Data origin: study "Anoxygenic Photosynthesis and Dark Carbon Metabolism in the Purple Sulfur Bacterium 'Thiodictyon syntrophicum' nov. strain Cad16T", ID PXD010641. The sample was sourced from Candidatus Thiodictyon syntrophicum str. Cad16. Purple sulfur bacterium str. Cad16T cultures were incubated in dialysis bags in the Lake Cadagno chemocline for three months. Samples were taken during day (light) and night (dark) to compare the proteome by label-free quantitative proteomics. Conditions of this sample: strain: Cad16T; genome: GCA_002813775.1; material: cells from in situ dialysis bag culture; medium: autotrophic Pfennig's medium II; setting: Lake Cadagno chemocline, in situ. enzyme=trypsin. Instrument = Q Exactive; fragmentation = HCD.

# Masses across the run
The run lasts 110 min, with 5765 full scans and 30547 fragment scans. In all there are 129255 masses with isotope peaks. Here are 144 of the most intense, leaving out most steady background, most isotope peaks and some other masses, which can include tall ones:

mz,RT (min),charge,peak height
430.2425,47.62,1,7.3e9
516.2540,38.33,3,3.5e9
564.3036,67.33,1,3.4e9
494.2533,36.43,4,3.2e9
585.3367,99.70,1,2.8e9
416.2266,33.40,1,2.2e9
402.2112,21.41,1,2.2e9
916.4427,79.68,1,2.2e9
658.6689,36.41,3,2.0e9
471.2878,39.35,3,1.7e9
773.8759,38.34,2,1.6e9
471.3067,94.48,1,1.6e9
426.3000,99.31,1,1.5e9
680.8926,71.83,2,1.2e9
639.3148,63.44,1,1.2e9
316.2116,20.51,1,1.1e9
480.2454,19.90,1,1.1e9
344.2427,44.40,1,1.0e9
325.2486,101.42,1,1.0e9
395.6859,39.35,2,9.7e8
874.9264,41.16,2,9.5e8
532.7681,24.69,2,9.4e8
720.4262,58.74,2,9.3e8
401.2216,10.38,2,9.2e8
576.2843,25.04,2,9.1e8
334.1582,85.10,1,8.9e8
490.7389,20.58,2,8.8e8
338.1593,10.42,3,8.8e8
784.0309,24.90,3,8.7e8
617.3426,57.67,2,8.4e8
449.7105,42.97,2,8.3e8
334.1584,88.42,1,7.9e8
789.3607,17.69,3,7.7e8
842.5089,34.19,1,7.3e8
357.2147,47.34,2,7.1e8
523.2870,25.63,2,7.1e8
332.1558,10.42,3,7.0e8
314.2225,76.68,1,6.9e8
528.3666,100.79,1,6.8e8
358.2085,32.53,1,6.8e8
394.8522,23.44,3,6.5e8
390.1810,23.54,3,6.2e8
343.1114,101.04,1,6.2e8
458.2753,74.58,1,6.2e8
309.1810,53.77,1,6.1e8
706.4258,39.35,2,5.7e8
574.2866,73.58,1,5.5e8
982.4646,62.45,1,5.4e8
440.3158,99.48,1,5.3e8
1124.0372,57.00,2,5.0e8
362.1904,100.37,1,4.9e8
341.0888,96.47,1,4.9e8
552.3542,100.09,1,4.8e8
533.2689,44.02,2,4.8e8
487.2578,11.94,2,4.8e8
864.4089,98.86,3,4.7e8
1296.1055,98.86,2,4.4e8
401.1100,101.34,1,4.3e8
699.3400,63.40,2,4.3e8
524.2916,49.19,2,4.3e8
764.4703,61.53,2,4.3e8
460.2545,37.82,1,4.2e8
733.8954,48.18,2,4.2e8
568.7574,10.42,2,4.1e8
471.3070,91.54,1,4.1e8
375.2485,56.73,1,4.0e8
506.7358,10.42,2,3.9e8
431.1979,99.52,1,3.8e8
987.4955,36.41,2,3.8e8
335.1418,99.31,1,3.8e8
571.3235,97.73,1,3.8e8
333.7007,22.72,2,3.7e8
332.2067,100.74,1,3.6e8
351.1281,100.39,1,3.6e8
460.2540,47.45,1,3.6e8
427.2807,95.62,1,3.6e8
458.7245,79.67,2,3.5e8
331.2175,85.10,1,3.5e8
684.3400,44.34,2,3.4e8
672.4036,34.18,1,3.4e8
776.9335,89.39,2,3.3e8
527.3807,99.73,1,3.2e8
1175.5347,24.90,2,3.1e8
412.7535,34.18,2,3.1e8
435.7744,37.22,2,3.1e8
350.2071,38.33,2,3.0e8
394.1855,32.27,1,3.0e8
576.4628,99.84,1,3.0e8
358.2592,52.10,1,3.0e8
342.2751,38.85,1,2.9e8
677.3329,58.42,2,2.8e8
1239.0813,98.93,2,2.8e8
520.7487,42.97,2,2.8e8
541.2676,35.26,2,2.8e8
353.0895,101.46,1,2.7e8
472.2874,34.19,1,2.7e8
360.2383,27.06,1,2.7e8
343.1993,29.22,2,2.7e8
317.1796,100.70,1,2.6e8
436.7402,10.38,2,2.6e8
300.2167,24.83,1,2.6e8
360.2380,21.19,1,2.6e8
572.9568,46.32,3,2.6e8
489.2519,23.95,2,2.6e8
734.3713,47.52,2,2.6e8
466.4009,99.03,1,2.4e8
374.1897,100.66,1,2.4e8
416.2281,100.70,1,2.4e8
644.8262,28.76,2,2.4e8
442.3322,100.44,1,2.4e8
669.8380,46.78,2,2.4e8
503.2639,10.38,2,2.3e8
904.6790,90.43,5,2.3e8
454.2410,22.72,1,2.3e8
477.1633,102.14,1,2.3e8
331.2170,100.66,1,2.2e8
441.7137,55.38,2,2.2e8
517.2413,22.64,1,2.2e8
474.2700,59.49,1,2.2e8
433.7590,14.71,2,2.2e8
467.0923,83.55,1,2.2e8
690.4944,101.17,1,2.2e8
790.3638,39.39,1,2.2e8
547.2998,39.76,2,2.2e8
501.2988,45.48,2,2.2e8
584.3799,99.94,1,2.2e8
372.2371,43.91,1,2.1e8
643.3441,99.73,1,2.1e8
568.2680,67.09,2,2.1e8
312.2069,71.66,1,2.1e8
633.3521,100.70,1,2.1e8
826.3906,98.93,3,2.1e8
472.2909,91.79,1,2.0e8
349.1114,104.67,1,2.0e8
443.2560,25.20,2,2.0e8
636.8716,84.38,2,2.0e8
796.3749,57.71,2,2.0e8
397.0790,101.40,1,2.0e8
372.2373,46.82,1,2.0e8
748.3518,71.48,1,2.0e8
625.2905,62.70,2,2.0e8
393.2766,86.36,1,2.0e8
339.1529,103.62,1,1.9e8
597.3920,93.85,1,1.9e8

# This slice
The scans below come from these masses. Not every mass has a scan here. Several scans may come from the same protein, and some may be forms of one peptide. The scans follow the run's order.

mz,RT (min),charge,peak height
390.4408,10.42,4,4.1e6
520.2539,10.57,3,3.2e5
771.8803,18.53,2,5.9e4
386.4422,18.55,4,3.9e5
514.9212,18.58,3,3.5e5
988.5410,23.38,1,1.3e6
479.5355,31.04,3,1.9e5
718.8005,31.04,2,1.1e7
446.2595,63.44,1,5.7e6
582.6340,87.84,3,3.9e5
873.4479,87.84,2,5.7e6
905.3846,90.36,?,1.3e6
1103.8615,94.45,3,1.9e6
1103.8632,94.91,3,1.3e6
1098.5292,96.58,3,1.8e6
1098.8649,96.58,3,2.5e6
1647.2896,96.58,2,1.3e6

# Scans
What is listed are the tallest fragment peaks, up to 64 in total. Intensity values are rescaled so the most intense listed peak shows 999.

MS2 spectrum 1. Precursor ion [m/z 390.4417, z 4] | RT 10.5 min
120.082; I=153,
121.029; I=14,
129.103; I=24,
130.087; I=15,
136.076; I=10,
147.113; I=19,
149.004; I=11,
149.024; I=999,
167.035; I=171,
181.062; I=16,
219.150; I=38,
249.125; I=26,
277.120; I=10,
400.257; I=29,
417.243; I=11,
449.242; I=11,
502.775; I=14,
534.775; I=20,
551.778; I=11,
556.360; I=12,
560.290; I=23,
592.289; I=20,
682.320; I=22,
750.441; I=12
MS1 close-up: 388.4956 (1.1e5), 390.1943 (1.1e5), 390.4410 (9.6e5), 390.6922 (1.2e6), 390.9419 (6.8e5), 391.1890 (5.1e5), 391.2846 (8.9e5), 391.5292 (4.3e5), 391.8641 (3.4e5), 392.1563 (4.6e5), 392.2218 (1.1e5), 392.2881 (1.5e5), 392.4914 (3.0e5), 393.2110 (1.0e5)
Peptide: VFEDGNM[+15.9949]GHRPGVK (very high)
Protein: Glutamine synthetase (THSYN_00045, A0A2K8U1V3, Candidatus Thiodictyon)
Interpreted peaks: {"120.082": "F immonium", "129.103": "y1-H2O", "130.087": "y1-NH3", "147.113": "y1", "219.150": "a2", "400.257": "y4", "417.243": "y8-CH4SO++", "449.242": "y8++", "502.775": "y10-CH4SO++", "534.775": "y10++", "556.360": "y5", "560.290": "y11-CH4SO++", "592.289": "y11++", "750.441": "y7"}

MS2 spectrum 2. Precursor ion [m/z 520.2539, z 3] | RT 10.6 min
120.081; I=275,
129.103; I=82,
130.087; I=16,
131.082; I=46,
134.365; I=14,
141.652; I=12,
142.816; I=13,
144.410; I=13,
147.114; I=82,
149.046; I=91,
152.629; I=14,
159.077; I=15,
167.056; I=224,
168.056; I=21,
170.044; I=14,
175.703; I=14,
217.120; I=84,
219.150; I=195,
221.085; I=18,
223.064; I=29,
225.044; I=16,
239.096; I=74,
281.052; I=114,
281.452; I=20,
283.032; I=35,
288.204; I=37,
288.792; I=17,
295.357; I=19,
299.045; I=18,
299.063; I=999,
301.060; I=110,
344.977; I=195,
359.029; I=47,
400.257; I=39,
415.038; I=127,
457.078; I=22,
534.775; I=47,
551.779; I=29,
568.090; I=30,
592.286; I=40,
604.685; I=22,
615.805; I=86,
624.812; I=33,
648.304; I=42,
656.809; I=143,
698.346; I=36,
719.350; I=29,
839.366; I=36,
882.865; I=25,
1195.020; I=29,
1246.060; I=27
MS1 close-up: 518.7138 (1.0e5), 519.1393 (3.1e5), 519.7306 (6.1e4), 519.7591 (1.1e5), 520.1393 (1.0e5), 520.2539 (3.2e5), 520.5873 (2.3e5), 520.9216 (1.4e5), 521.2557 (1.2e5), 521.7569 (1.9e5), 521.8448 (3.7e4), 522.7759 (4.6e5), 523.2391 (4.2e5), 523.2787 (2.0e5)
Same neutral mass as scan 1, at another charge and at about the same time. The peaks in common include scan 1's y1, y4, y10++ and y11++.
Peptide: VFEDGNM[+15.9949]GHRPGVK (high)
Protein: Glutamine synthetase (THSYN_00045, A0A2K8U1V3, Candidatus Thiodictyon)
Interpreted peaks: {"120.081": "F immonium", "129.103": "y1-H2O", "130.087": "y1-NH3", "147.114": "y1", "219.150": "a2", "400.257": "y4", "534.775": "y10++", "592.286": "y11++", "624.812": "y12-CH4SO++", "656.809": "y12++"}

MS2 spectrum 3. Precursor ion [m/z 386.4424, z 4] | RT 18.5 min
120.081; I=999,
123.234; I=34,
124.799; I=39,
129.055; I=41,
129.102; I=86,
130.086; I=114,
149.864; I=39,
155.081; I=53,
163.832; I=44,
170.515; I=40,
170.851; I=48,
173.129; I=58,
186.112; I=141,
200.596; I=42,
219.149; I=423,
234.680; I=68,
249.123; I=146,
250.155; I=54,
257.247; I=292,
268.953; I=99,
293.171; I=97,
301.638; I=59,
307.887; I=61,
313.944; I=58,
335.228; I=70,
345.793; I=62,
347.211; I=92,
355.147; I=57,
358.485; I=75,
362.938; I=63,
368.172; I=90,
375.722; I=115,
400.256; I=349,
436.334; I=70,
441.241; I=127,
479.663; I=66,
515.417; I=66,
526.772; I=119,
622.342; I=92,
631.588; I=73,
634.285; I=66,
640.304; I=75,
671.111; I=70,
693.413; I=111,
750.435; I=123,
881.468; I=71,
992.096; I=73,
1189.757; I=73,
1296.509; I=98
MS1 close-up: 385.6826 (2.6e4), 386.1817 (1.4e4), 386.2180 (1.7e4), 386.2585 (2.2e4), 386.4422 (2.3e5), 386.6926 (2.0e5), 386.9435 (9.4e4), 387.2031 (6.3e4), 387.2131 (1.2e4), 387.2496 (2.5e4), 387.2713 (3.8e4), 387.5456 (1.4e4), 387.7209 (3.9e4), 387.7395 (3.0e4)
Relative to scan 1, the neutral mass is about 16.00 Da lighter. Shared peaks include that scan's y4 and y7. Moved by the same mass, divided by the ion's charge: scan 1's y8++ to 441.241, y10++ to 526.772.
Peptide: VFEDGNMGHRPGVK (high)
Protein: Glutamine synthetase (THSYN_00045, A0A2K8U1V3, Candidatus Thiodictyon)
Interpreted peaks: {"120.081": "F immonium", "129.102": "y1-H2O", "130.086": "y1-NH3", "155.081": "internal PG", "219.149": "a2", "347.211": "y6++", "375.722": "y7++", "400.256": "y4", "441.241": "y8++", "526.772": "y10++", "693.413": "y6", "750.435": "y7", "881.468": "y8"}

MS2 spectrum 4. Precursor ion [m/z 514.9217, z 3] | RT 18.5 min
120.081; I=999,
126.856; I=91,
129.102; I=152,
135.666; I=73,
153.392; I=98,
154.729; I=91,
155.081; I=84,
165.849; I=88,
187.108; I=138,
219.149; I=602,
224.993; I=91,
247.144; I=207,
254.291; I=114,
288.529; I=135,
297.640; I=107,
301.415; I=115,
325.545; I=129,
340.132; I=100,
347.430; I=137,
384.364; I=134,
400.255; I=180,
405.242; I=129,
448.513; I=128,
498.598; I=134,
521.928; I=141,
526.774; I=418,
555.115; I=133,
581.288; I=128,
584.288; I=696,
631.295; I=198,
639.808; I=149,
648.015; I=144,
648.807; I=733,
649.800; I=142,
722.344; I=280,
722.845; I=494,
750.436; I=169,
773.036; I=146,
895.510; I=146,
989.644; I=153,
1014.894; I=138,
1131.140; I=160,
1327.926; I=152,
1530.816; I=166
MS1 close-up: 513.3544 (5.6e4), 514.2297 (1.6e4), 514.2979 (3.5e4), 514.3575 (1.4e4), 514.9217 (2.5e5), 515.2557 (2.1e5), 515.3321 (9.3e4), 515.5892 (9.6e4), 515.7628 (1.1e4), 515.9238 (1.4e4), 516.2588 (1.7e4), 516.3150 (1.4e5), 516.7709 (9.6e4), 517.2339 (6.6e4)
The same neutral mass as scan 3, at another charge and at about the same time. The peaks in common include scan 3's y4, y7 and y10++.
Peptide: VFEDGNMGHRPGVK (high)
Protein: Glutamine synthetase (THSYN_00045, A0A2K8U1V3, Candidatus Thiodictyon)
Interpreted peaks: {"120.081": "F immonium", "129.102": "y1-H2O", "155.081": "internal PG", "219.149": "a2", "247.144": "b2", "400.255": "y4", "526.774": "y10++", "584.288": "y11++", "639.808": "y12-H2O++", "648.807": "y12++", "722.344": "y13++", "750.436": "y7"}

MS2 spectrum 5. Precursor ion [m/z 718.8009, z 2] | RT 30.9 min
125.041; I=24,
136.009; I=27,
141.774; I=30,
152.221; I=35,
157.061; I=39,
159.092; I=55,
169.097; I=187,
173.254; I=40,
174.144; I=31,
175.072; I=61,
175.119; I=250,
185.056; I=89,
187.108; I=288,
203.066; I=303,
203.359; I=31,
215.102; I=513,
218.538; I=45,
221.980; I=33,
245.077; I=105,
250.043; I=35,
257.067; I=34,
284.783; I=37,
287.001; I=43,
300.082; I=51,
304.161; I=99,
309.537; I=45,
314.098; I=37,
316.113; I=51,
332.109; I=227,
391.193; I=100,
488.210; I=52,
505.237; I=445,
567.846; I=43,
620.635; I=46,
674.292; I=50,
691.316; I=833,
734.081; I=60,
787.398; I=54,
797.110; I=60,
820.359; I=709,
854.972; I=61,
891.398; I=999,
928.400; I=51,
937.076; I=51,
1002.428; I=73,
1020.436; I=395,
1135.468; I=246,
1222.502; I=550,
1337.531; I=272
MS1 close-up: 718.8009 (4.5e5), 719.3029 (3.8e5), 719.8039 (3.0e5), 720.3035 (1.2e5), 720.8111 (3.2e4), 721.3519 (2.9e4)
Peptide: VDSDEAEWNSER (very high)
Protein: Glutamine synthetase (THSYN_00045, A0A2K8U1V3, Candidatus Thiodictyon)
Interpreted peaks: {"159.092": "W immonium", "175.072": "internal DS-CO", "175.119": "y1", "185.056": "internal DS-H2O", "187.108": "a2", "203.066": "internal DS", "215.102": "b2", "245.077": "internal DE", "304.161": "y2", "314.098": "internal SDE-H2O", "316.113": "internal DEA", "332.109": "internal SDE", "391.193": "y3", "488.210": "y4-NH3", "505.237": "y4", "674.292": "y5-NH3", "691.316": "y5", "820.359": "y6", "891.398": "y7", "1002.428": "y8-H2O", "1020.436": "y8", "1135.468": "y9", "1222.502": "y10", "1337.531": "y11"}

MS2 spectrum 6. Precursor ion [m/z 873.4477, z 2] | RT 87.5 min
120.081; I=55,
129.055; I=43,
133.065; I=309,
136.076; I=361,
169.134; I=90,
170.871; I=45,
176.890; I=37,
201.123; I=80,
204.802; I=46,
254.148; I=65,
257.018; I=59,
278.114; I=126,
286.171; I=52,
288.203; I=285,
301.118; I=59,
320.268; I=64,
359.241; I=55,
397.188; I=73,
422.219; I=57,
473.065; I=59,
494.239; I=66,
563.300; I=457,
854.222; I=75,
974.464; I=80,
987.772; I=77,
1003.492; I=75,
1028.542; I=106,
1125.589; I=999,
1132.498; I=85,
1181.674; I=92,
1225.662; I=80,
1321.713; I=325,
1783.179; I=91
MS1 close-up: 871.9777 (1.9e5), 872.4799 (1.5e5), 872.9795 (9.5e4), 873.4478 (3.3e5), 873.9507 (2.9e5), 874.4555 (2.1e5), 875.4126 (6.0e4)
Peptide: GGYFPVPPVDSLNDLR (high)
Protein: Glutamine synthetase (THSYN_00045, A0A2K8U1V3, Candidatus Thiodictyon)
Interpreted peaks: {"120.081": "F immonium", "136.076": "Y immonium", "201.123": "internal SL", "278.114": "b3", "288.203": "y2", "563.300": "y10++", "1028.542": "y9", "1125.589": "y10", "1321.713": "y12"}

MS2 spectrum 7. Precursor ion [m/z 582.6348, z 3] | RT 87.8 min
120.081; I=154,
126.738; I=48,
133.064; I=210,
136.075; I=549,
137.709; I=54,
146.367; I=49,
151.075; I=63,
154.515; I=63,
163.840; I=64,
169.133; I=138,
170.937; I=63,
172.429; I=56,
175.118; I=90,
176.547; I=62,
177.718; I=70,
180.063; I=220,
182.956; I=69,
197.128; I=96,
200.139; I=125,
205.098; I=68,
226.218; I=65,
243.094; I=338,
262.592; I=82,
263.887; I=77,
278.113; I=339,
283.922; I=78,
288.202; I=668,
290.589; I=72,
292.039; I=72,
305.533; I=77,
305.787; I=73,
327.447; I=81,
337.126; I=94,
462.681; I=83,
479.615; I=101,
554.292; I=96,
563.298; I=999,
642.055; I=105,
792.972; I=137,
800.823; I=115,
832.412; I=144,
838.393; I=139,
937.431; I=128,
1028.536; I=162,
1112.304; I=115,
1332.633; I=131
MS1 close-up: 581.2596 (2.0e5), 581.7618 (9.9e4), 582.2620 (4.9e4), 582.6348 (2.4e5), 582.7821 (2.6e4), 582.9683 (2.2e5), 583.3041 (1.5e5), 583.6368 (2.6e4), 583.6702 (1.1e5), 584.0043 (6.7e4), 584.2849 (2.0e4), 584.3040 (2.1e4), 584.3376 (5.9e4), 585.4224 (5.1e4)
The same neutral mass as scan 6, at another charge and at about the same time. Shared peaks include scan 6's b3, y2, y9 and y10++.
Peptide: GGYFPVPPVDSLNDLR (high)
Protein: Glutamine synthetase (THSYN_00045, A0A2K8U1V3, Candidatus Thiodictyon)
Interpreted peaks: {"120.081": "F immonium", "136.075": "Y immonium", "169.133": "internal PV-CO", "175.118": "y1", "197.128": "internal PV", "278.113": "b3", "288.202": "y2", "554.292": "y10-H2O++", "563.298": "y10++", "832.412": "y7", "1028.536": "y9"}

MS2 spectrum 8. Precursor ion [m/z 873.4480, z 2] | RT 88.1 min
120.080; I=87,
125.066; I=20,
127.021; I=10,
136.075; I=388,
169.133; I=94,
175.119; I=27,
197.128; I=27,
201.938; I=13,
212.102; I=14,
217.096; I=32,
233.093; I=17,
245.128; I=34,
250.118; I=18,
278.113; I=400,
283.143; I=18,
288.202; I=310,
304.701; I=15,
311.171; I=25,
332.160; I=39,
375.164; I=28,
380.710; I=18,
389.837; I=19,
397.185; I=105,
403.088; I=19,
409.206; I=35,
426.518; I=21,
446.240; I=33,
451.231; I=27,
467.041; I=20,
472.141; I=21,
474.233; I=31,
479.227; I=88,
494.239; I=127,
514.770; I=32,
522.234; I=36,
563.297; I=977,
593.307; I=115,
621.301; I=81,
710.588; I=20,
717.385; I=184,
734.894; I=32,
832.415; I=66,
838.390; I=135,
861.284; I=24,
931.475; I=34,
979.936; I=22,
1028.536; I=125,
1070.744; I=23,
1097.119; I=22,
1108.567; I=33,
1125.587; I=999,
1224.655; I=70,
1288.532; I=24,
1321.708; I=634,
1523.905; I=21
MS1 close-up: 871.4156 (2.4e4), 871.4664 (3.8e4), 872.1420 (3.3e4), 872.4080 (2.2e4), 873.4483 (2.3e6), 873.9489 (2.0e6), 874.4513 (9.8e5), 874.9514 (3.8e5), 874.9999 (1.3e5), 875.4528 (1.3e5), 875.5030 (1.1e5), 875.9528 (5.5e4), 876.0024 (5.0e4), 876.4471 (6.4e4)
Same precursor as scan 6. The peaks in common include that scan's b3, y2, y9, y10, y10++ and y12.
Peptide: GGYFPVPPVDSLNDLR (very high)
Protein: Glutamine synthetase (THSYN_00045, A0A2K8U1V3, Candidatus Thiodictyon)
Interpreted peaks: {"120.080": "F immonium", "136.075": "Y immonium", "169.133": "internal PV-CO", "175.119": "y1", "197.128": "internal PV", "245.128": "internal FP", "250.118": "a3", "278.113": "b3", "288.202": "y2", "409.206": "internal PPVD", "494.239": "a5", "514.770": "y9++", "522.234": "b5", "563.297": "y10++", "593.307": "a6", "621.301": "b6", "717.385": "y6", "734.894": "y13++", "832.415": "y7", "931.475": "y8", "1028.536": "y9", "1108.567": "y10-NH3", "1125.587": "y10", "1224.655": "y11", "1321.708": "y12"}

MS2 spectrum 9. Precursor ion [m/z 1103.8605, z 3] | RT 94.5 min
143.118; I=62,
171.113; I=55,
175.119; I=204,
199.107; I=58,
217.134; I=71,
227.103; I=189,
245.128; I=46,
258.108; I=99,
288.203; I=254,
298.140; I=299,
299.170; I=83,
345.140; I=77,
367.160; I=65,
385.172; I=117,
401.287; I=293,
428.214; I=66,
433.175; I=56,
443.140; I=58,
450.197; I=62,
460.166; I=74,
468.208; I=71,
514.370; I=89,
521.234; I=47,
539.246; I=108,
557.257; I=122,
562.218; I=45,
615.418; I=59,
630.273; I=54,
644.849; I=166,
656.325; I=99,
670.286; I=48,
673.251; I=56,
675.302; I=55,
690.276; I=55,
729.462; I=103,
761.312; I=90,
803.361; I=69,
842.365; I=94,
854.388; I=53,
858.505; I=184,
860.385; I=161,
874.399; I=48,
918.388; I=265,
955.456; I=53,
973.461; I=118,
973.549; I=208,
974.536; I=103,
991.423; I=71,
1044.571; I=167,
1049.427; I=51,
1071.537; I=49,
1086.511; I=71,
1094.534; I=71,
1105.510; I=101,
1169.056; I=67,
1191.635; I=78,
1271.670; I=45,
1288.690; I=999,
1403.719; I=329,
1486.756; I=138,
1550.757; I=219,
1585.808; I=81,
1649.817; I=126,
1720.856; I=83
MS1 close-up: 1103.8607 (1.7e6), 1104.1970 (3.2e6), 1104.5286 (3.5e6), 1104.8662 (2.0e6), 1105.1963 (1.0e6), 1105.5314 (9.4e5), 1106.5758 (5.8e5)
Peptide: GIQESDMVLMPEASTAVM[+15.9949]DPFADENTLIIR (very high)
Protein: Glutamine synthetase (THSYN_00045, A0A2K8U1V3, Candidatus Thiodictyon)
Interpreted peaks: {"143.118": "a2", "171.113": "b2", "175.119": "y1", "199.107": "internal PE-CO", "217.134": "internal PF-CO", "227.103": "internal PE", "245.128": "internal PF", "258.108": "internal QE", "288.203": "y2", "298.140": "internal PEA", "299.170": "b3", "345.140": "internal QES", "385.172": "internal PEAS", "401.287": "y3", "428.214": "b4", "433.175": "internal SDMV", "460.166": "internal QESD", "514.370": "y4", "557.257": "internal PEASTA", "615.418": "y5", "630.273": "b6", "644.849": "y11++", "729.462": "y6", "761.312": "b7", "842.365": "b8-H2O", "858.505": "y7", "860.385": "b8", "955.456": "b9-H2O", "973.461": "b9", "1044.571": "y9", "1094.534": "y20-H2O++", "1169.056": "y21++", "1191.635": "y10", "1271.670": "y11-NH3", "1288.690": "y11", "1403.719": "y12", "1486.756": "y13-CH4SO", "1550.757": "y13", "1649.817": "y14", "1720.856": "y15"}

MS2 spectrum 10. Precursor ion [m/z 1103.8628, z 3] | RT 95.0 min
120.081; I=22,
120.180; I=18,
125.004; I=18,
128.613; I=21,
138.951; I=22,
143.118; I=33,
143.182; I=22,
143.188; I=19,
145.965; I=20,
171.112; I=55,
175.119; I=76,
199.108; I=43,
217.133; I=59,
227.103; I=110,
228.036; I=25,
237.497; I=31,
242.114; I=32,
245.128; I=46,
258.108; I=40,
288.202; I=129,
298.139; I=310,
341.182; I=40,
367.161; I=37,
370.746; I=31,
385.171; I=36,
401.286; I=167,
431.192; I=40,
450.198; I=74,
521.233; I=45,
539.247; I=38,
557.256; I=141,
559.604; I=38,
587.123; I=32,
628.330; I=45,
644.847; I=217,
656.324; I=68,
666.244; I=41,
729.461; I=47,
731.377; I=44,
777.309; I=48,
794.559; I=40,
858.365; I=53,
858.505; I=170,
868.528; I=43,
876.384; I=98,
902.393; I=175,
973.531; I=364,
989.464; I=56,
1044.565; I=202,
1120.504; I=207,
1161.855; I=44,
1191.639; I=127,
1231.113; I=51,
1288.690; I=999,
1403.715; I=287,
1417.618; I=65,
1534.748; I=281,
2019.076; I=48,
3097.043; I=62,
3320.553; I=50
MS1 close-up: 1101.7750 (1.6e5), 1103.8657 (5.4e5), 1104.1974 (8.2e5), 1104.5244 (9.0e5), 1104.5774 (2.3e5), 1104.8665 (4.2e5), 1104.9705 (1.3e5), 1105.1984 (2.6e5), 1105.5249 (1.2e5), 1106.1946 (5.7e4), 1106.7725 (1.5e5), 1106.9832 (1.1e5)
The same precursor as scan 9. A modification may sit on another residue here, which would move the fragments between the two sites. Shared peaks include that scan's y3, y6, y7, y9, y10, y11, y11++ and y12.
Peptide: GIQESDM[+15.9949]VLMPEASTAVMDPFADENTLIIR (very high)
Protein: Glutamine synthetase (THSYN_00045, A0A2K8U1V3, Candidatus Thiodictyon)
Interpreted peaks: {"120.081": "F immonium", "143.118": "a2", "171.112": "b2", "175.119": "y1", "199.108": "internal PE-CO", "217.133": "internal PF-CO", "227.103": "internal PE", "245.128": "internal PF", "258.108": "internal QE", "288.202": "y2", "298.139": "internal PEA", "385.171": "internal PEAS", "401.286": "y3", "431.192": "internal DPFA", "557.256": "internal PEASTA", "644.847": "y11++", "729.461": "y6", "777.309": "b7", "858.365": "b8-H2O", "858.505": "y7", "876.384": "b8", "973.531": "y8", "989.464": "b9", "1044.565": "y9", "1120.504": "b10", "1191.639": "y10", "1288.690": "y11", "1403.715": "y12", "1417.618": "b13", "1534.748": "y13"}

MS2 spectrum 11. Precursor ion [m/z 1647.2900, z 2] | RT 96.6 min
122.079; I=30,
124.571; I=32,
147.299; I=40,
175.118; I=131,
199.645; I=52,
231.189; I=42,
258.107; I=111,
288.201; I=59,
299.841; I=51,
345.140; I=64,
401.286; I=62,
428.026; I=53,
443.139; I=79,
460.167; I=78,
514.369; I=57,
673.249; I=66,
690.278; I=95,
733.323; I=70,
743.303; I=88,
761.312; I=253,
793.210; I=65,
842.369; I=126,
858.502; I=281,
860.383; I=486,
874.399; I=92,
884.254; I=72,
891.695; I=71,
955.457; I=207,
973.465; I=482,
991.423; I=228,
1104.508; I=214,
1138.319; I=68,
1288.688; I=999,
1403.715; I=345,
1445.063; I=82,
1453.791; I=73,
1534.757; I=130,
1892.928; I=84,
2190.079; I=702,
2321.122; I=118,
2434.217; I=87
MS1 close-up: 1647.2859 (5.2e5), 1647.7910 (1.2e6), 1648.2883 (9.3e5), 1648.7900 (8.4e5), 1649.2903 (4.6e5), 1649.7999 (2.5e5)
Compared with scan 9, this peptide measures about 15.99 Da lighter. Shared peaks include scan 9's b9, y1, y2, y3, y4, y7, y11 and y12. Shifted by that mass: scan 9's y13 to 1534.757.
Peptide: GIQESDMVLMPEASTAVMDPFADENTLIIR (high)
Protein: Glutamine synthetase (THSYN_00045, A0A2K8U1V3, Candidatus Thiodictyon)
Interpreted peaks: {"175.118": "y1", "258.107": "internal QE", "288.201": "y2", "345.140": "internal QES", "401.286": "y3", "460.167": "internal QESD", "514.369": "y4", "733.323": "a7", "743.303": "b7-H2O", "761.312": "b7", "842.369": "b8-H2O", "858.502": "y7", "860.383": "b8", "955.457": "b9-H2O", "973.465": "b9", "1104.508": "b10", "1288.688": "y11", "1403.715": "y12", "1534.757": "y13", "1892.928": "y17", "2190.079": "y20", "2321.122": "y21", "2434.217": "y22"}

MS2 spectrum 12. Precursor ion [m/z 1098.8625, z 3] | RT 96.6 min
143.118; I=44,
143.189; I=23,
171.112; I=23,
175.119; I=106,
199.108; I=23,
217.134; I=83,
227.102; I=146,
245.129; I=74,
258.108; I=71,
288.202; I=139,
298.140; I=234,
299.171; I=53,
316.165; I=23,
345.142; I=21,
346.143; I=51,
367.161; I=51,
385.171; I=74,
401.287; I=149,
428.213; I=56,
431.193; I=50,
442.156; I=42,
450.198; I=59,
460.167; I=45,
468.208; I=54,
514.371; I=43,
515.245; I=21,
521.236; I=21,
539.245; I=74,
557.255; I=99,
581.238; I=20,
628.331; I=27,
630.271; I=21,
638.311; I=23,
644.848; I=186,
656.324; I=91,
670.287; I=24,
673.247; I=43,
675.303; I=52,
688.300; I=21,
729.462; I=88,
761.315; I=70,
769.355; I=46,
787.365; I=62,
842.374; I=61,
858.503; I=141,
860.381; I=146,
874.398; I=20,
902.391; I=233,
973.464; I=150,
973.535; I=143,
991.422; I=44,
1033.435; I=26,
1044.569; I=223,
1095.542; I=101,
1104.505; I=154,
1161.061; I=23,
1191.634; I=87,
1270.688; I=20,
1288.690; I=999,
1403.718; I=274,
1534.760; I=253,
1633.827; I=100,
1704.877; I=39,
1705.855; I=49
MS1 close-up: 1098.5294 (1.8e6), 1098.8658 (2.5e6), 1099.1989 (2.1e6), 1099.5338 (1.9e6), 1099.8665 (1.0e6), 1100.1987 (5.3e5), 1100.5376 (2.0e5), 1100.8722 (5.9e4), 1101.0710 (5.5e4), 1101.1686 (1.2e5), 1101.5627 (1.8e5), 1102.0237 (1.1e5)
Peptide: GIQESDMVLMPEASTAVMDPFADENTLIIR via the M+1 peak (very high)
Protein: Glutamine synthetase (THSYN_00045, A0A2K8U1V3, Candidatus Thiodictyon)
Interpreted peaks: {"143.118": "a2", "171.112": "b2", "175.119": "y1", "199.108": "internal PE-CO", "217.134": "internal PF-CO", "227.102": "internal PE", "245.129": "internal PF", "258.108": "internal QE", "288.202": "y2", "298.140": "internal PEA", "299.171": "b3", "316.165": "internal PFA", "345.142": "internal QES", "346.143": "internal DMV", "385.171": "internal PEAS", "401.287": "y3", "428.213": "b4", "431.193": "internal DPFA", "460.167": "internal QESD", "514.371": "y4", "515.245": "b5", "557.255": "internal PEASTA", "630.271": "b6", "644.848": "y11++", "729.462": "y6", "761.315": "b7", "842.374": "b8-H2O", "858.503": "y7", "860.381": "b8", "973.464": "b9", "973.535": "y8", "1044.569": "y9", "1095.542": "y20++", "1104.505": "b10", "1161.061": "y21++", "1191.634": "y10", "1270.688": "y11-H2O", "1288.690": "y11", "1403.718": "y12", "1534.760": "y13", "1633.827": "y14", "1704.877": "y15"}

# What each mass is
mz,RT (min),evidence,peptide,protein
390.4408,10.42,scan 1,VFEDGNM[+15.9949]GHRPGVK,Glutamine synthetase (A0A2K8U1V3)
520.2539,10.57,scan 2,VFEDGNM[+15.9949]GHRPGVK,Glutamine synthetase (A0A2K8U1V3)
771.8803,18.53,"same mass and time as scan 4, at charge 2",VFEDGNMGHRPGVK,Glutamine synthetase (A0A2K8U1V3)
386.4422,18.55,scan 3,VFEDGNMGHRPGVK,Glutamine synthetase (A0A2K8U1V3)
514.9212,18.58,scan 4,VFEDGNMGHRPGVK,Glutamine synthetase (A0A2K8U1V3)
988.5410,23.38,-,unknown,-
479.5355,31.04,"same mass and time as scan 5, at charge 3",VDSDEAEWNSER,Glutamine synthetase (A0A2K8U1V3)
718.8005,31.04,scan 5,VDSDEAEWNSER,Glutamine synthetase (A0A2K8U1V3)
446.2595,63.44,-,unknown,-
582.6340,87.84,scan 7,GGYFPVPPVDSLNDLR,Glutamine synthetase (A0A2K8U1V3)
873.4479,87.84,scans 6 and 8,GGYFPVPPVDSLNDLR,Glutamine synthetase (A0A2K8U1V3)
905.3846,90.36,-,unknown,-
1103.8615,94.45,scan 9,GIQESDMVLMPEASTAVM[+15.9949]DPFADENTLIIR,Glutamine synthetase (A0A2K8U1V3)
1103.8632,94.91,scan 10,GIQESDM[+15.9949]VLMPEASTAVMDPFADENTLIIR,Glutamine synthetase (A0A2K8U1V3)
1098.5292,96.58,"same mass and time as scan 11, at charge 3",GIQESDMVLMPEASTAVMDPFADENTLIIR,Glutamine synthetase (A0A2K8U1V3)
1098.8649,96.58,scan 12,GIQESDMVLMPEASTAVMDPFADENTLIIR via the M+1 peak,Glutamine synthetase (A0A2K8U1V3)
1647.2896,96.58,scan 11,GIQESDMVLMPEASTAVMDPFADENTLIIR,Glutamine synthetase (A0A2K8U1V3)

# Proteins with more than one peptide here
- Scans 1, 2, 3, 4, 5, 6, 7, 8, 9, 10, 11 and 12: 4 peptides of Glutamine synthetase (THSYN_00045, A0A2K8U1V3, Candidatus Thiodictyon). These scans cover residues 58-87 and 150-191 of its 467 residues.